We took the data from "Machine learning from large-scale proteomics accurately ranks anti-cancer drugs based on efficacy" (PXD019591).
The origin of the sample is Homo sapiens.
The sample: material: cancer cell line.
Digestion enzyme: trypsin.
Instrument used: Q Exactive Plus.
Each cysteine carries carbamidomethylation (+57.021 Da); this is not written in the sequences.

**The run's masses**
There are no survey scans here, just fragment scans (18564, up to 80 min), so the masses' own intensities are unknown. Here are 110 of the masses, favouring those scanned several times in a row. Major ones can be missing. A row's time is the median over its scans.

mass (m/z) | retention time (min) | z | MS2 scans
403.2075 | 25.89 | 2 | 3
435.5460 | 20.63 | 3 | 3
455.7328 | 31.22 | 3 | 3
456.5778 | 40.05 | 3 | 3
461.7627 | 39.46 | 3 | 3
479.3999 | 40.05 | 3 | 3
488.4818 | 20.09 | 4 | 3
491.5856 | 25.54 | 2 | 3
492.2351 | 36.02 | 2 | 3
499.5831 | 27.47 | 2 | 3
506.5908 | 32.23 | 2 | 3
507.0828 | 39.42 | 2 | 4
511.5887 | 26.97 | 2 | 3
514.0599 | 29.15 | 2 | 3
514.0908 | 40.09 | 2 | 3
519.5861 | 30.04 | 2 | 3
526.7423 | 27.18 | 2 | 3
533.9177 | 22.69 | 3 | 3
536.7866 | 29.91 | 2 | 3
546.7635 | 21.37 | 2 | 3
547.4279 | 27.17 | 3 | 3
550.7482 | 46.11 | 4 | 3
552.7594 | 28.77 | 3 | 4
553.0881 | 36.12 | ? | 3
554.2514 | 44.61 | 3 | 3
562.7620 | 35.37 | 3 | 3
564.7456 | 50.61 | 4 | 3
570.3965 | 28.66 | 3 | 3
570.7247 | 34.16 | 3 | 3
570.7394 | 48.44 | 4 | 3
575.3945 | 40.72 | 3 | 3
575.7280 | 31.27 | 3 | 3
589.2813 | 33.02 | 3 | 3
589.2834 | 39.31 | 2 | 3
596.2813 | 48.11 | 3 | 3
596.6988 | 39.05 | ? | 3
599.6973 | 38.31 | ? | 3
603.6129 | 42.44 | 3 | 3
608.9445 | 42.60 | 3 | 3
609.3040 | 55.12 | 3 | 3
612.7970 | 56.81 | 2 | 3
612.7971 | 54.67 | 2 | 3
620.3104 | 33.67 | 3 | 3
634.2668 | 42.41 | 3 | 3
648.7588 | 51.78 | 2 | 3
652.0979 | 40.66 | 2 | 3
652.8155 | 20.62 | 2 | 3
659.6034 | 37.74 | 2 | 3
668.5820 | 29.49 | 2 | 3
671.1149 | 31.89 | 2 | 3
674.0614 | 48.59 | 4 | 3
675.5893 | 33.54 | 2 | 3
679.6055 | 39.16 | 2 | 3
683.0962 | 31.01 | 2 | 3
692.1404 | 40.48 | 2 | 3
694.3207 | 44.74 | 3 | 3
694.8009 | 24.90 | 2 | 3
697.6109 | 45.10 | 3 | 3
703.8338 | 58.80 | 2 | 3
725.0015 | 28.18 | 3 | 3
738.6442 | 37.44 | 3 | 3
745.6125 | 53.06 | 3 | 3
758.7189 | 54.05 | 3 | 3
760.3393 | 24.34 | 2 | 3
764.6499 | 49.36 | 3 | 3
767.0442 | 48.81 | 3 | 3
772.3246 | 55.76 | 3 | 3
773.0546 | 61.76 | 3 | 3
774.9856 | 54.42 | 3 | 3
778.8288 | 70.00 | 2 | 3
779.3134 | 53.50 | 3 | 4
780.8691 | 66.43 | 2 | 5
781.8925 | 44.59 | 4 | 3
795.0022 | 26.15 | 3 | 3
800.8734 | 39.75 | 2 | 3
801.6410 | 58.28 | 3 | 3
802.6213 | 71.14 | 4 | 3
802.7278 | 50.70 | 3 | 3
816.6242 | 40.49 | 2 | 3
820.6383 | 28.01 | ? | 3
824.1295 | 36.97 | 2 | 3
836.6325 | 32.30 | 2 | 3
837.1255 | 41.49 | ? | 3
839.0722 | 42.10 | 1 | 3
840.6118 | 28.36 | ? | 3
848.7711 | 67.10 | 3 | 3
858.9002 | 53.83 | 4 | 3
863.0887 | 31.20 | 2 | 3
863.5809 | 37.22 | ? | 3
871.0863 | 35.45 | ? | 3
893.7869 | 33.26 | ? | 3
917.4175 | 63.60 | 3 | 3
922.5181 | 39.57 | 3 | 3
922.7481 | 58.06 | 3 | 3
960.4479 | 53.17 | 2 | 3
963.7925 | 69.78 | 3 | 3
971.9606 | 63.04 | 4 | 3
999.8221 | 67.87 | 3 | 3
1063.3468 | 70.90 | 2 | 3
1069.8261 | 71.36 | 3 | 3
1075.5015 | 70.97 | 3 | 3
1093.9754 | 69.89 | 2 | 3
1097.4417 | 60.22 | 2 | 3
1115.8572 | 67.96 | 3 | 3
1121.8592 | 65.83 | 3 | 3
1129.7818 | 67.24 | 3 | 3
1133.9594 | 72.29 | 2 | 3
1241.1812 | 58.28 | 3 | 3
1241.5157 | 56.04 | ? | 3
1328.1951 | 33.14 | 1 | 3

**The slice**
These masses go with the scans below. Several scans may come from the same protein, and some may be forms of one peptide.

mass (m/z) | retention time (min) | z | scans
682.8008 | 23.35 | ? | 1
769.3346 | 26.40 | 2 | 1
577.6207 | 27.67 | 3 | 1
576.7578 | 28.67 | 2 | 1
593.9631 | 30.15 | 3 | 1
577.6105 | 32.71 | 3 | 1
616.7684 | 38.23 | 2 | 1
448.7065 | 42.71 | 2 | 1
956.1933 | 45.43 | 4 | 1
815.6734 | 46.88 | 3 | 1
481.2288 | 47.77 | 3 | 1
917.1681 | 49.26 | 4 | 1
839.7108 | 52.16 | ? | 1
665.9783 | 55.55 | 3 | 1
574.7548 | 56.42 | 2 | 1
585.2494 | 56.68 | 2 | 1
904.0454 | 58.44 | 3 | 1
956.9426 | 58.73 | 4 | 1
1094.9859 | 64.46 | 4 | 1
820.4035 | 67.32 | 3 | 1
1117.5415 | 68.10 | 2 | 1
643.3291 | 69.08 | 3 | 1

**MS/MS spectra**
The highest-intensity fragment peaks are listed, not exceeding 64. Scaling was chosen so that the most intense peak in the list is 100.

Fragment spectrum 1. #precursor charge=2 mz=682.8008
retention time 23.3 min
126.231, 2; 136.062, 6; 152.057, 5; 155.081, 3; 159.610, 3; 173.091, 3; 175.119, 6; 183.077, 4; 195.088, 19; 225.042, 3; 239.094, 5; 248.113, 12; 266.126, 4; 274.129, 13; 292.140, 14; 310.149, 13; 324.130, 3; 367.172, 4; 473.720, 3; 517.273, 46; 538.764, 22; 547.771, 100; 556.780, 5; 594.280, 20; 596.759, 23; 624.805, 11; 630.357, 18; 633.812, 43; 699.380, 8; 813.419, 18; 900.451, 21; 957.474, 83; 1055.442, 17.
Peak labels:
- 175.119: y1 +R
- 517.273: y5
- 630.357: y6 +L
- 1055.442: y10
- 596.759: y11^2 +H
- 173.091: b2 +AT
- 310.149: b3 +H
- 367.172: b4 +G
- 699.380: y7-H3PO4
- 813.419: y8-H3PO4
- 900.451: y9-H3PO4
- 957.474: y10-H3PO4
- 547.771: y11-H3PO4^2
- 155.081: b2-H2O
- 292.140: b3-H2O
- 633.812: prec-H3PO4^2
- 195.088: int. HG
Likeliest peptide: ATHGSNS(ph)LPSSAR (prob. 98%)
Source protein: Disks large homolog 5 (DLG5, Q8TDM6)

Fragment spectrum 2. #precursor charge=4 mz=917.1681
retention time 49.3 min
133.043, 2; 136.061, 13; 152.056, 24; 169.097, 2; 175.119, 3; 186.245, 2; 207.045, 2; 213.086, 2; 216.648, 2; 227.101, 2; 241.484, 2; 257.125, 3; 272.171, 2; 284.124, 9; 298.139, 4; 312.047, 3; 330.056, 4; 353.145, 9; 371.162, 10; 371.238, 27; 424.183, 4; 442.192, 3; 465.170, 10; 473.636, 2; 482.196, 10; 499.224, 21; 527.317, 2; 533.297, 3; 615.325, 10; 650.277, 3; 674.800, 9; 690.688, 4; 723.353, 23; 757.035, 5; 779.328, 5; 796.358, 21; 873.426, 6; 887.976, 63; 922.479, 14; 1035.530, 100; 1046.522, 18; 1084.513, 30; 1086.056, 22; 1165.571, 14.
Peak labels:
- 175.119: y1 +R
- 272.171: y2 +P
- 371.238: y3 +V
- 533.297: y10^2
- 887.976: y16^2
- 1084.513: y19^2 +PES(ph)
- 723.353: y19^3
- 757.035: y20^3 +T
- 257.125: b3 +AGQ
- 371.162: b4 +N
- 499.224: b5 +Q
- 796.358: b8 +PAE
- 922.479: y17-H3PO4^2
- 1035.530: y19-H3PO4^2
- 1086.056: y20-H3PO4^2
- 482.196: b5-NH3
- 650.277: b7-NH3
- 779.328: b8-NH3
- 169.097: int. PA
- 213.086: int. PD
- 227.101: int. EP
- 284.124: int. PDA
- 298.139: int. PAE
- 442.192: int. PDASA
- 133.043: imm(C(cam))
Likeliest peptide: AGQNQPAEPDASACTPES(ph)PQEELLSRPAPADVPR (prob. 90%)
Source protein: Junctional cadherin 5-associated protein (JCAD, Q9P266)

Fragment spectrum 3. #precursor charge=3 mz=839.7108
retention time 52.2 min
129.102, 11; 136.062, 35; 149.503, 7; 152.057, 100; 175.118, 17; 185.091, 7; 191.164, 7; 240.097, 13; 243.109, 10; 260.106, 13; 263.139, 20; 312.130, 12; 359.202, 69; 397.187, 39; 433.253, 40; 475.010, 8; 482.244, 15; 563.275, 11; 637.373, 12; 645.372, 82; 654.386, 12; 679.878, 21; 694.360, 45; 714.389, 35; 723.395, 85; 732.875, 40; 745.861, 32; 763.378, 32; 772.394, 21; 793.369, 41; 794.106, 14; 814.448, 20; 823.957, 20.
Peak labels:
- 175.118: y1 +R
- 359.202: y3 +PS
- 793.369: y6 +PRT(ph)
- 397.187: y6^2
- 482.244: y8^2 +AV
- 694.360: y12^2
- 260.106: b3 +AGM
- 433.253: y8-H3PO4^2
- 645.372: y12-H3PO4^2
- 772.394: y14-H3PO4^2
- 185.091: int. PS
- 243.109: int. NQ
Likeliest peptide: AGMSSNQSISS(ph)PVLDAVPRT(ph)PSR (prob. 70%); AGMSSNQSIS(ph)SPVLDAVPRT(ph)PSR (prob. 10%)
Same sequence; the site is what is uncertain.
Source protein: Serine/arginine repetitive matrix protein 2 (SRRM2, Q9UQ35), if the peptide is right

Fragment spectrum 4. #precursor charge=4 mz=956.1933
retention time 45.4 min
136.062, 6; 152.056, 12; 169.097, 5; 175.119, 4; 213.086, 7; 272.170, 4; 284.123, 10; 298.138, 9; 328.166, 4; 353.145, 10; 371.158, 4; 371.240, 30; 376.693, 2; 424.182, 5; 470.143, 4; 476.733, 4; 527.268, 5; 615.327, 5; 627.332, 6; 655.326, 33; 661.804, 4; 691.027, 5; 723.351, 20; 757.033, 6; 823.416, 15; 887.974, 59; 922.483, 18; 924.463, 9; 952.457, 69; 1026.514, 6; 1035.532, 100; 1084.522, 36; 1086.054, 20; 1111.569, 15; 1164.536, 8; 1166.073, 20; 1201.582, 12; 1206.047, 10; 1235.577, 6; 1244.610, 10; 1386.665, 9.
Against scan 2, this peptide measures about 156.10 Da heavier. Recurring here: scan 2's y1, y2, y3, y16^2, y19^2, y19^3 and y20^3. Moved by the same mass: that scan's b4 to 527.268 (b5 here), b5 to 655.326 (b6 here), b8 to 952.457 (b9 here).
Peak labels:
- 175.119: y1 +R
- 272.170: y2 +P
- 371.240: y3 +V
- 887.974: y16^2
- 1084.522: y19^2 +PES(ph)
- 723.351: y19^3
- 757.033: y20^3 +T
- 527.268: b5
- 655.326: b6 +Q
- 328.166: b6^2
- 376.693: b7^2 +P
- 823.416: b8 +A
- 952.457: b9 +E
- 476.733: b9^2
- 1164.536: b11 +PD
- 1235.577: b12 +A
- 661.804: b13^2 +S
- 922.483: y17-H3PO4^2
- 1035.532: y19-H3PO4^2
- 1086.054: y20-H3PO4^2
- 1166.073: y21-H3PO4^2
- 1206.047: y21-H2O^2
- 1201.582: y22-H3PO4^2
- 1386.665: y26-H3PO4^2
- 627.332: a6
- 924.463: a9
- 169.097: int. PA
- 213.086: int. PD
- 284.123: int. PDA
- 298.138: int. PAE
- 371.158: int. PDAS
Likeliest peptide: RAGQNQPAEPDASACTPES(ph)PQEELLSRPAPADVPR (prob. 90%)
Source protein: Junctional cadherin 5-associated protein (JCAD, Q9P266)

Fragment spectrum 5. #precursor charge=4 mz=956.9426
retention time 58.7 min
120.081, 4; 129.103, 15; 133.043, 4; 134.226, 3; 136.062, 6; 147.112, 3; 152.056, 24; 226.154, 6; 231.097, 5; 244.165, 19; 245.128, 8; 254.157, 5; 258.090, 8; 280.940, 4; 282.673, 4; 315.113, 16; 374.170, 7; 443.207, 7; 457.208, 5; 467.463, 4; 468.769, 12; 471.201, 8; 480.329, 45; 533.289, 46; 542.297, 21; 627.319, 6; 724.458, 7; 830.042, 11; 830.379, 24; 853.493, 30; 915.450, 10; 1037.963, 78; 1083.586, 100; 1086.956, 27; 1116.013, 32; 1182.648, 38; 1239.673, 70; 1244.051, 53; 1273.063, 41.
Peak labels:
- 147.112: y1 +K
- 244.165: y2 +P
- 1086.956: y21^2
- 254.157: b2 +RP
- 480.329: b4 +LL
- 724.458: b6 +PF
- 853.493: b7 +E
- 1083.586: b9 +TE
- 542.297: b9^2
- 1182.648: b10 +V
- 1239.673: b11 +G
- 129.103: y1-H2O
- 226.154: y2-H2O
- 627.319: y6-H3PO4
- 1037.963: y21-H3PO4^2
- 1116.013: y23-H3PO4^2
- 1273.063: y26-H3PO4^2
- 468.769: b8-H2O^2
- 533.289: b9-H2O^2
- 231.097: int. ET
- 245.128: int. PF
- 258.090: int. PC
- 315.113: int. GPC
- 374.170: int. PFE
- 471.201: int. PCGVG
- 120.081: imm(F)
- 133.043: imm(C(cam))
Likeliest peptide: RPLLPFETEVGPCGVGEASLDKADSEGSNSGGT(ph)WPK (prob. 40%); RPLLPFETEVGPCGVGEASLDKADSEGSNS(ph)GGTWPK (prob. 20%); RPLLPFETEVGPCGVGEASLDKADSEGS(ph)NSGGTWPK (prob. 15%); RPLLPFETEVGPCGVGEASLDKADS(ph)EGSNSGGTWPK (prob. 10%)
Same sequence; the site is what is uncertain.
Source protein: Disks large homolog 5 (DLG5, Q8TDM6)

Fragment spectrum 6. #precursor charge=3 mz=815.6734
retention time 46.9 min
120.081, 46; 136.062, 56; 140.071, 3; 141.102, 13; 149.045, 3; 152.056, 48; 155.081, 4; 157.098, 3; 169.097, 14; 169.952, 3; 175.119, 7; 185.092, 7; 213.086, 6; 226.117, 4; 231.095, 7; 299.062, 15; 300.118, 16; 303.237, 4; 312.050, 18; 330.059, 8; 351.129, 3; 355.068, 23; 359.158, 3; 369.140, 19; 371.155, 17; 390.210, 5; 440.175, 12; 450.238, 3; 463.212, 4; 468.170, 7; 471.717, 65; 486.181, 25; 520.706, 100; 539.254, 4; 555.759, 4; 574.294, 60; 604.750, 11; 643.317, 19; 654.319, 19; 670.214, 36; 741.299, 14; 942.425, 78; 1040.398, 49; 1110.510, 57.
Peak labels:
- 175.119: y1 +R
- 390.210: y3 +SQ
- 574.294: y5 +PS
- 741.299: y6 +S(ph)
- 371.155: y6^2
- 1040.398: y9 +PSD
- 520.706: y9^2
- 604.750: y11^2 +PA
- 231.095: b2 +ET
- 643.317: y6-H3PO4
- 942.425: y9-H3PO4
- 471.717: y9-H3PO4^2
- 1110.510: y11-H3PO4
- 555.759: y11-H3PO4^2
- 213.086: b2-H2O
- 300.118: b3-H2O
- 141.102: int. PA-CO
- 155.081: int. PG
- 157.098: int. SP-CO
- 169.097: int. PA
- 185.092: int. SP
- 486.181: int. PGTDD
- 120.081: imm(F)
Likeliest peptide: ETSSPGTDDVFTPAPSDS(ph)PSSQR (prob. 90%)
Source protein: Sodium/hydrogen exchanger 1 (SLC9A1, P19634)

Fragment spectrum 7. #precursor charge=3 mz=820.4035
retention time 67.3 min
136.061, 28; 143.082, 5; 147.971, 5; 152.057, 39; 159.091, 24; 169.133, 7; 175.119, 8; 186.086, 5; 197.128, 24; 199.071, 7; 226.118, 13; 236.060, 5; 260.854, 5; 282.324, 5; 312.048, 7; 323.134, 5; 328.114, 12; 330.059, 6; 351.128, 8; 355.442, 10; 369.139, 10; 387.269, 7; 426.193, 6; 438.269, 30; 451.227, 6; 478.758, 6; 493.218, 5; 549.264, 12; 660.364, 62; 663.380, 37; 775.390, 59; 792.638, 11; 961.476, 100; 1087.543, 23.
Peak labels:
- 175.119: y1 +R
- 387.269: y3 +VL
- 660.364: y6 +GSE
- 775.390: y7 +D
- 961.476: y8 +W
- 197.128: b2 +PV
- 438.269: b4 +LQ
- 663.380: b6 +PQ
- 169.133: a2
- 226.118: int. QP
- 451.227: int. QPQP
- 159.091: imm(W)
Likeliest peptide: PVLQPQPGS(ph)LNSSIWDGSEVLR (prob. 35%); PVLQPQPGSLNS(ph)SIWDGSEVLR (prob. 30%); PVLQPQPGSLNSS(ph)IWDGSEVLR (prob. 25%)
Same sequence; the site is what is uncertain.
Source protein: Protein PAT1 homolog 1 (PATL1, Q86TB9)

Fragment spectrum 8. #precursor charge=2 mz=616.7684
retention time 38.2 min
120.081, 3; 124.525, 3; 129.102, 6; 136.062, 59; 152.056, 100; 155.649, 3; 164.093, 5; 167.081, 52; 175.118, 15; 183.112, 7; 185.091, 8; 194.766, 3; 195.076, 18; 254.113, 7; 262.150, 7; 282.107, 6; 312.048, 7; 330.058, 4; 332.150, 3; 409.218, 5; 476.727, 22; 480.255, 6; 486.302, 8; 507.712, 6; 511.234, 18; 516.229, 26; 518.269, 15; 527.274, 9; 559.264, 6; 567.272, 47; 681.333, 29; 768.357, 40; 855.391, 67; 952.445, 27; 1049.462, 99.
Peak labels:
- 175.118: y1 +R
- 262.150: y2 +S
- 409.218: y3 +F
- 480.255: y4 +A
- 681.333: y6 +NS
- 768.357: y7 +S
- 855.391: y8 +S
- 952.445: y9 +P
- 476.727: y9^2
- 511.234: y10-H3PO4^2
- 183.112: b2-H3PO4
- 120.081: imm(F)
Likeliest peptide: LS(ph)PSSNSAFSR (prob. 99%)
Source protein: Junctional cadherin 5-associated protein (JCAD, Q9P266)

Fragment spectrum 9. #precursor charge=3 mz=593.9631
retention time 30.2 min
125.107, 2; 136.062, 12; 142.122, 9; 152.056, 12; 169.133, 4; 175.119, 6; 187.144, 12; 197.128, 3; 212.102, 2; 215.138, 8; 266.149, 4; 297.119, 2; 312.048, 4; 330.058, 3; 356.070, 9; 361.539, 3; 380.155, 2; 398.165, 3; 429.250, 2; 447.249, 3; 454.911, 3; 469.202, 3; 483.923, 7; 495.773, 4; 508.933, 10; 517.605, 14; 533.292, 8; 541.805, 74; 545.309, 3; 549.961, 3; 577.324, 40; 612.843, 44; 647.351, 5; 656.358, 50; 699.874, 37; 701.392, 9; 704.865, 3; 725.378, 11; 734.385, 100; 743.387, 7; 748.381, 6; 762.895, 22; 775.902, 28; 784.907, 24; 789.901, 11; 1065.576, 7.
Peak labels:
- 175.119: y1 +R
- 701.392: y6
- 429.250: y7^2 +R
- 541.805: y9^2 +PQ
- 577.324: y10^2 +A
- 612.843: y11^2 +A
- 656.358: y12^2 +S
- 699.874: y13^2 +S
- 215.138: b2 +LT
- 1065.576: y9-NH3
- 533.292: y9-NH3^2
- 647.351: y12-H2O^2
- 734.385: y14-H3PO4^2
- 784.907: y15-H3PO4^2
- 197.128: b2-H2O
- 187.144: a2
Likeliest peptide: LTS(ph)SSAAPQRPISTQR (prob. 95%)
Source protein: Microtubule-associated protein RP/EB family member 1 (MAPRE1, Q15691)

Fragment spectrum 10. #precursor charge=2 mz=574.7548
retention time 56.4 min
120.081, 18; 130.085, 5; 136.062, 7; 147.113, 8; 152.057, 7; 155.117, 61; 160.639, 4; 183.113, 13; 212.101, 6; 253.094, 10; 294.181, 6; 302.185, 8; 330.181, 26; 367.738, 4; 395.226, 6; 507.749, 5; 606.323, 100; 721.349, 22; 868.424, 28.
Peak labels:
- 147.113: y1 +K
- 294.181: y2 +F
- 395.226: y3 +T
- 606.323: y5 +PN
- 721.349: y6 +D
- 868.424: y7 +F
- 130.085: y1-NH3
- 183.113: b2-H3PO4
- 330.181: b3-H3PO4
- 253.094: a2
- 212.101: int. PN
- 120.081: imm(F)
Likeliest peptide: S(ph)IFDPNTFK (prob. 99%)
Source protein: Disks large homolog 5 (DLG5, Q8TDM6)

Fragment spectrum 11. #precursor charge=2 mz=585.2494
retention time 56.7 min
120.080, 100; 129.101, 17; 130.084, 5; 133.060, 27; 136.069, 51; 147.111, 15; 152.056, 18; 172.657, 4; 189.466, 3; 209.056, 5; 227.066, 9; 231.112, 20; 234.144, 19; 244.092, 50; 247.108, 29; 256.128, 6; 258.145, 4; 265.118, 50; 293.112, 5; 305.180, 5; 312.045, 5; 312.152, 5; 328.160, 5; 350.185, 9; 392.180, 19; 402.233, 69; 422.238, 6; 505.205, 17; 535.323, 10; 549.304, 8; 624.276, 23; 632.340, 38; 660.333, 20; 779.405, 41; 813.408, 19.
Peak labels:
- 147.111: y1 +K
- 234.144: y2 +S
- 305.180: y3 +A
- 402.233: y4 +P
- 549.304: y5 +F
- 293.112: b2 +EY
- 129.101: y1-H2O
- 130.084: y1-NH3
- 632.340: y6-H3PO4
- 779.405: y7-H3PO4
- 265.118: a2
- 256.128: int. PAS
- 120.080: imm(F)
Likeliest peptide: EYFT(ph)FPASK (prob. 99%)
Source protein: Afadin (AFDN, P55196)

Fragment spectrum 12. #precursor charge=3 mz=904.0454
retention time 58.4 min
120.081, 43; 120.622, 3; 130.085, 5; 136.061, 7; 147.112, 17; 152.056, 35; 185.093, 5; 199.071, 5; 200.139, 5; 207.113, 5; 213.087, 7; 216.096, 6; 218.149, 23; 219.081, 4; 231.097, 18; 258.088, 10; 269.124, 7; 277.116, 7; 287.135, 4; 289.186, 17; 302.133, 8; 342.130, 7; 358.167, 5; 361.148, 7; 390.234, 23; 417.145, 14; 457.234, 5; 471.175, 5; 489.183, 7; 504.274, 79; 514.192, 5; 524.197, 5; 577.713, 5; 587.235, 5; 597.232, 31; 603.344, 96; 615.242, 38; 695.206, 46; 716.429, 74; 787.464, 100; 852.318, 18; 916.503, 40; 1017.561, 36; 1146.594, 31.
Peak labels:
- 147.112: y1 +K
- 218.149: y2 +A
- 289.186: y3 +A
- 390.234: y4 +T
- 504.274: y5 +N
- 603.344: y6 +V
- 716.429: y7 +L
- 787.464: y8 +A
- 916.503: y9 +E
- 1017.561: y10 +T
- 1146.594: y11 +E
- 219.081: b2 +MS
- 130.085: y1-NH3
- 200.139: y2-H2O
- 417.145: b4-H3PO4
- 514.192: b5-H3PO4
- 615.242: b6-H3PO4
- 695.206: b6-H2O
- 213.087: int. ET-H2O
- 216.096: int. NT
- 231.097: int. ET
- 258.088: int. PC
- 269.124: int. NTA-H2O
- 277.116: int. FE
- 287.135: int. NTA
- 302.133: int. TEA
- 489.183: int. EETE
- 120.081: imm(F)
Likeliest peptide: MSES(ph)PTPCSGSSFEETEALVNTAAK (prob. 80%); MS(ph)ESPTPCSGSSFEETEALVNTAAK (prob. 10%)
Same sequence; the site is what is uncertain.
Source protein: Transforming acidic coiled-coil-containing protein 2 (TACC2, O95359)

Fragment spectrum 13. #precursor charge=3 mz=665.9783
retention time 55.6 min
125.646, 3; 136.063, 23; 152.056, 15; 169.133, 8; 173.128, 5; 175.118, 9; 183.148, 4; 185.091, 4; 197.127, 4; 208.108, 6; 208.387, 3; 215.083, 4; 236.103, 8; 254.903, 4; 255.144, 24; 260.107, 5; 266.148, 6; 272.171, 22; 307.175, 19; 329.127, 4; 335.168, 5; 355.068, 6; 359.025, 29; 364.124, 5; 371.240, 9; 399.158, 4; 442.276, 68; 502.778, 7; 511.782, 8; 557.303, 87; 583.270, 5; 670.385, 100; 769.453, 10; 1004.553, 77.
Peak labels:
- 175.118: y1 +R
- 272.171: y2 +P
- 371.240: y3 +V
- 442.276: y4 +A
- 557.303: y5 +D
- 670.385: y6 +L
- 769.453: y7 +V
- 260.107: b3 +AGM
- 255.144: y2-NH3
- 511.782: y10-H3PO4^2
- 329.127: b4-H2O
- 169.133: int. PV-CO
- 197.127: int. PV
- 364.124: int. S(ph)PV
Likeliest peptide: AGMSSNQSISS(ph)PVLDAVPR (prob. 60%); AGMSSNQSIS(ph)SPVLDAVPR (prob. 35%)
Same sequence; the site is what is uncertain.
Source protein: Serine/arginine repetitive matrix protein 2 (SRRM2, Q9UQ35)

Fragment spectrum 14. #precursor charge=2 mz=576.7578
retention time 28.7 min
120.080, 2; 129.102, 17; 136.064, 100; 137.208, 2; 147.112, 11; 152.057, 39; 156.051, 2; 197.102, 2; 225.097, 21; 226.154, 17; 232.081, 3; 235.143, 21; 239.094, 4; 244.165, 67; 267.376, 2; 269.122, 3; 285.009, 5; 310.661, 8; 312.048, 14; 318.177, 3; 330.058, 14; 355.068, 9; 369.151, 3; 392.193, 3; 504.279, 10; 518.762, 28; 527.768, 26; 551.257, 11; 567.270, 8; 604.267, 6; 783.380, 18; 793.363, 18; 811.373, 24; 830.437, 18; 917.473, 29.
Peak labels:
- 147.112: y1 +K
- 244.165: y2 +P
- 504.279: y4 +PY
- 225.097: b2 +HS
- 369.151: b4 +GS
- 129.102: y1-H2O
- 226.154: y2-H2O
- 830.437: y8-H3PO4
- 917.473: y9-H3PO4
- 551.257: b6-H3PO4
- 811.373: b8-H3PO4
- 197.102: a2
- 527.768: prec-H3PO4^2
Likeliest peptide: HSGSIS(ph)PYPK (prob. 95%)
Source protein: Serine/arginine repetitive matrix protein 2 (SRRM2, Q9UQ35)

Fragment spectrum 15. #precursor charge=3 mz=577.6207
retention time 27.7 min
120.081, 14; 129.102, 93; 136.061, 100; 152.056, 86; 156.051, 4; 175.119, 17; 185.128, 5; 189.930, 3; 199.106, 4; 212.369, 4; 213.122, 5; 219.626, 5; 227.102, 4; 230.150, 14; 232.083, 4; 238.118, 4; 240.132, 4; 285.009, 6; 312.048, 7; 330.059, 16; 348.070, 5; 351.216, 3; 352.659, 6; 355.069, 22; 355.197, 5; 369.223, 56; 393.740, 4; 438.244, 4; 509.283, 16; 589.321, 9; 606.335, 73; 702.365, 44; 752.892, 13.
Peak labels:
- 175.119: y1 +R
- 369.223: y3 +PP
- 352.659: y6^2 +PAS(ph)
- 230.150: b2 +KT
- 351.216: y3-H2O
- 438.244: y4-H3PO4
- 219.626: y4-H3PO4^2
- 509.283: y5-H3PO4
- 606.335: y6-H3PO4
- 702.365: y13-H3PO4^2
- 752.892: y14-H3PO4^2
- 213.122: b2-NH3
- 589.321: b11-H2O^2
- 355.197: int. PEK
Likeliest peptide: KTPEKLDNTPAS(ph)PPR (prob. 99%)
Source protein: Transforming acidic coiled-coil-containing protein 2 (TACC2, O95359)

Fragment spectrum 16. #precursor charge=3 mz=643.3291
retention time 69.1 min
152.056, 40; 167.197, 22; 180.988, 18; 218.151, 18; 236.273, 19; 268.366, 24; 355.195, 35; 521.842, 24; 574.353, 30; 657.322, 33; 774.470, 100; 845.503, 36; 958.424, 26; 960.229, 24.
Peak labels:
- 218.151: y2 +AK
- 574.353: y6
- 774.470: y8 +SL
- 845.503: y9 +A
- 355.195: b4-H3PO4
- 657.322: b8-H3PO4
Likeliest peptide: S(ph)ATLSGSATNLASLTAALAK (prob. 40%); SAT(ph)LSGSATNLASLTAALAK (prob. 15%); SATLSGS(ph)ATNLASLTAALAK (prob. 15%); SATLS(ph)GSATNLASLTAALAK (prob. 10%)
Same sequence; the site is what is uncertain.
Source protein: Kinesin-like protein KIF13B (KIF13B, Q9NQT8)

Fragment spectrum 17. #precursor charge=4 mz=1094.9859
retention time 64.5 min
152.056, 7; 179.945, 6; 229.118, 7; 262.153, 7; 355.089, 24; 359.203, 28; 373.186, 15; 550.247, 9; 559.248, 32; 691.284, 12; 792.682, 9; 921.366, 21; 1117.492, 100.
Peak labels:
- 262.153: y2 +SR
- 359.203: y3 +P
- 691.284: y6 +GCD
- 921.366: y8 +TE
- 1117.492: y10 +PV
- 559.248: y10^2
- 229.118: b2 +VE
- 550.247: y10-H2O^2
- 373.186: int. PFQ
Likeliest peptide: VEYTPYEEGLHSVDVTYDGSPVPSS(ph)PFQVPVTEGCDPSR (prob. 15%); VEYTPYEEGLHSVDVTYDGS(ph)PVPSSPFQVPVTEGCDPSR (prob. 15%); VEYT(ph)PYEEGLHSVDVTYDGSPVPSSPFQVPVTEGCDPSR (prob. 10%)
Same sequence; the site is what is uncertain.
Source protein: Filamin-A (FLNA, P21333), if the peptide is right

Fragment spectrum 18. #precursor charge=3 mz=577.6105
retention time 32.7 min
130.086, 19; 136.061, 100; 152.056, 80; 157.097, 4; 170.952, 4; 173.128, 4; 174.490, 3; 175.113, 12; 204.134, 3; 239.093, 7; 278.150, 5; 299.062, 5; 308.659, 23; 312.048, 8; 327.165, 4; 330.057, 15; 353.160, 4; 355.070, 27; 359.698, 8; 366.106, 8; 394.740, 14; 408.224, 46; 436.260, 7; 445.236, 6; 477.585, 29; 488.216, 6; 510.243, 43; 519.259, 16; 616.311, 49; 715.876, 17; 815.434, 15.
Peak labels:
- 204.134: y2 +GK
- 519.259: y5 +PMS
- 616.311: y6 +P
- 308.659: y6^2
- 510.243: y14^3
- 130.086: y1-NH3
- 715.876: y14-H3PO4^2
- 327.165: int. PTQ
Likeliest peptide: TTPPTQKPPS(ph)PPMSGK (prob. 70%); TTPPT(ph)QKPPSPPMSGK (prob. 10%); TT(ph)PPTQKPPSPPMSGK (prob. 5%)
Same sequence; the site is what is uncertain.
Source protein: Abl interactor 2 (ABI2, Q9NYB9)

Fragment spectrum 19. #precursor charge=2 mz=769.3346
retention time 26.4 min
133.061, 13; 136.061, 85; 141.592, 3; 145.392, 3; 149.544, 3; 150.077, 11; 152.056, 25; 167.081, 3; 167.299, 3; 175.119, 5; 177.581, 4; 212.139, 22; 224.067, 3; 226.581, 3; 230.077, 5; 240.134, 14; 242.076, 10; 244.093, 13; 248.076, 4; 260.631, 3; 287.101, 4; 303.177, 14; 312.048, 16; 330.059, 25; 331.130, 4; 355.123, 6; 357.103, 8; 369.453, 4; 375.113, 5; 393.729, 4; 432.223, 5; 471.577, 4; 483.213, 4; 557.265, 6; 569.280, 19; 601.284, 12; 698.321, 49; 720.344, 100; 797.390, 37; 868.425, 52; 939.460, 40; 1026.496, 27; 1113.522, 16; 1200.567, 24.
Peak labels:
- 175.119: y1 +R
- 303.177: y2 +Q
- 432.223: y3 +E
- 569.280: y4 +H
- 698.321: y5 +E
- 797.390: y6 +V
- 868.425: y7 +A
- 939.460: y8 +A
- 1026.496: y9 +S
- 1113.522: y10 +S
- 557.265: y10^2
- 1200.567: y11 +S
- 240.134: b3-H3PO4
- 720.344: prec-H3PO4^2
Likeliest peptide: AS(ph)VSSSAAVEHEQR (prob. 95%)
Source protein: Interferon regulatory factor 2-binding protein 2 (IRF2BP2, Q7Z5L9)

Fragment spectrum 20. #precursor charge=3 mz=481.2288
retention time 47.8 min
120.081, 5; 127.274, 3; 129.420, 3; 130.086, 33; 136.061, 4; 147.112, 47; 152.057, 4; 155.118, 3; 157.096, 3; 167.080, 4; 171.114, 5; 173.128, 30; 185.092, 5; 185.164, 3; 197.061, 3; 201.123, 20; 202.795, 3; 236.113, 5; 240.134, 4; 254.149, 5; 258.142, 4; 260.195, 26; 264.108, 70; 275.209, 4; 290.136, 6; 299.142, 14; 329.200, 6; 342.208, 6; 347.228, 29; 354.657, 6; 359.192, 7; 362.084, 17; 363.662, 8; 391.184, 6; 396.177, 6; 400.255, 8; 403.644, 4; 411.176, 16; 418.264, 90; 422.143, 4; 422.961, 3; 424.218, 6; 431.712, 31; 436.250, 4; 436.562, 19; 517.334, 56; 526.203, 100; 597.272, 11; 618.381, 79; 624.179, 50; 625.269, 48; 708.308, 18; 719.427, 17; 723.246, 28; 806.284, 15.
Peak labels:
- 147.112: y1 +K
- 260.195: y2 +I
- 347.228: y3 +S
- 418.264: y4 +A
- 517.334: y5 +V
- 618.381: y6 +T
- 719.427: y7 +T
- 362.084: b3 +S(ph)GH
- 624.179: b5 +FD
- 723.246: b6 +V
- 130.086: y1-NH3
- 400.255: y4-H2O
- 201.123: y4-NH3^2
- 264.108: b3-H3PO4
- 411.176: b4-H3PO4
- 526.203: b5-H3PO4
- 625.269: b6-H3PO4
- 806.284: b7-H2O
- 363.662: b7-H3PO4^2
- 403.644: b7-H2O^2
- 171.114: int. VA
- 240.134: int. VAS-H2O
- 258.142: int. VAS
- 359.192: int. TVAS
- 120.081: imm(F)
Likeliest peptide: S(ph)GHFDVTTVASIK (prob. 99%)
Source protein: Disks large homolog 5 (DLG5, Q8TDM6)

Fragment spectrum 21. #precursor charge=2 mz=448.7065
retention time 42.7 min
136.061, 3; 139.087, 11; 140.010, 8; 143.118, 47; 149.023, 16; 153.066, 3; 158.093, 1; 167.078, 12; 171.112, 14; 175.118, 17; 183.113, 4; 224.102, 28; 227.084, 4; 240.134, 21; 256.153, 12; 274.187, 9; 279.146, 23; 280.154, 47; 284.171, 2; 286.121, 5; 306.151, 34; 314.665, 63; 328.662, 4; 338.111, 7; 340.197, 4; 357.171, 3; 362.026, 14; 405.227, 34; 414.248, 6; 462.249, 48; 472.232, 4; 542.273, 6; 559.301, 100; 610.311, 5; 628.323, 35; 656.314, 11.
Peak labels:
- 175.118: y1 +R
- 274.187: y2 +V
- 405.227: y3 +M
- 462.249: y4 +G
- 559.301: y5 +P
- 280.154: y5^2
- 171.112: b2 +GL
- 338.111: b3 +S(ph)
- 158.093: y1-NH3
- 542.273: y5-NH3
- 628.323: y6-H3PO4
- 314.665: y6-H3PO4^2
- 240.134: b3-H3PO4
- 143.118: a2
- 286.121: int. PGM
Likeliest peptide: GLS(ph)PGMVR (prob. 99%)
Source protein: Filamin-A (FLNA, P21333)

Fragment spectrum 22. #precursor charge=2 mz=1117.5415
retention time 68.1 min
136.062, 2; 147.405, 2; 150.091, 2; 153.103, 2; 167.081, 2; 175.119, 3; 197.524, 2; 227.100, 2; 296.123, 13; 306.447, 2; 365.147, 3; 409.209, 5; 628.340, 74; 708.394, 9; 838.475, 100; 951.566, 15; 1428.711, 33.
Peak labels:
- 175.119: y1 +R
- 628.340: y5
- 838.475: y7 +PI
- 951.566: y8 +I
- 1428.711: y12
- 708.394: b7-H3PO4
Likeliest peptide: VLS(ph)PESLSCTEIPIPLNER (prob. 75%); VLSPES(ph)LSCTEIPIPLNER (prob. 15%)
Same sequence; the site is what is uncertain.
Source protein: Junctional cadherin 5-associated protein (JCAD, Q9P266)

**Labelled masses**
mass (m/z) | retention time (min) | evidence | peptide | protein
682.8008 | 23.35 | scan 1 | ATHGSNS(ph)LPSSAR | DLG5
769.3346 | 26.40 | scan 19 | AS(ph)VSSSAAVEHEQR | IRF2BP2
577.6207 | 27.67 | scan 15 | KTPEKLDNTPAS(ph)PPR | TACC2
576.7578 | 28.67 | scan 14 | HSGSIS(ph)PYPK | SRRM2
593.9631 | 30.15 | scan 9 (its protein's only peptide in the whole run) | LTS(ph)SSAAPQRPISTQR | MAPRE1 (rests on one peptide)
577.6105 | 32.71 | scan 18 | TTPPTQKPPS(ph)PPMSGK (site uncertain) | ABI2
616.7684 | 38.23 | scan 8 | LS(ph)PSSNSAFSR | JCAD
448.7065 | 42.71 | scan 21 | GLS(ph)PGMVR | FLNA
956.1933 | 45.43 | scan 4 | RAGQNQPAEPDASACTPES(ph)PQEELLSRPAPADVPR | JCAD
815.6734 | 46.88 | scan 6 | ETSSPGTDDVFTPAPSDS(ph)PSSQR | SLC9A1
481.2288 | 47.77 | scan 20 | S(ph)GHFDVTTVASIK | DLG5
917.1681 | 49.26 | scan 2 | AGQNQPAEPDASACTPES(ph)PQEELLSRPAPADVPR | JCAD
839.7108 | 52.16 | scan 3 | AGMSSNQSISS(ph)PVLDAVPRT(ph)PSR (uncertain) | SRRM2, if the peptide is right
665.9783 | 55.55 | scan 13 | AGMSSNQSISS(ph)PVLDAVPR (site uncertain) | SRRM2
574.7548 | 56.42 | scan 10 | S(ph)IFDPNTFK | DLG5
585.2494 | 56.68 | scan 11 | EYFT(ph)FPASK | AFDN
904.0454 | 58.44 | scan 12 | MSES(ph)PTPCSGSSFEETEALVNTAAK (site uncertain) | TACC2
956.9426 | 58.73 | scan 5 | RPLLPFETEVGPCGVGEASLDKADSEGSNSGGT(ph)WPK (site uncertain) | DLG5
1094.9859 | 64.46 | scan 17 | VEYTPYEEGLHSVDVTYDGSPVPSS(ph)PFQVPVTEGCDPSR (only a guess) | FLNA, if the peptide is right
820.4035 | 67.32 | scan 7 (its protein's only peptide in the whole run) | PVLQPQPGS(ph)LNSSIWDGSEVLR (site uncertain) | PATL1 (rests on one peptide)
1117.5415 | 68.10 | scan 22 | VLS(ph)PESLSCTEIPIPLNER (site uncertain) | JCAD
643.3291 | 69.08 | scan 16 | S(ph)ATLSGSATNLASLTAALAK (site uncertain) | KIF13B

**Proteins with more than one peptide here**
- Scans 1, 5, 10 and 20: 4 peptides of Disks large homolog 5 (DLG5, Q8TDM6). These scans cover residues 914-949, 972-980, 1248-1260 and 1795-1807 of its 1919 residues.
- Scans 2, 4, 8 and 22: 4 peptides of Junctional cadherin 5-associated protein (JCAD, Q9P266). These scans cover residues 235-253, 756-766 and 1105-1139 of its 1359 residues.
- Scans 12 and 15: 2 peptides of Transforming acidic coiled-coil-containing protein 2 (TACC2, O95359). These scans cover residues 2306-2320 and 2566-2590 of its 2948 residues.
- Scans 13 and 14: 2 peptides of Serine/arginine repetitive matrix protein 2 (SRRM2, Q9UQ35). These scans cover residues 989-998 and 1394-1412 of its 2752 residues. Scan 3 may belong here too.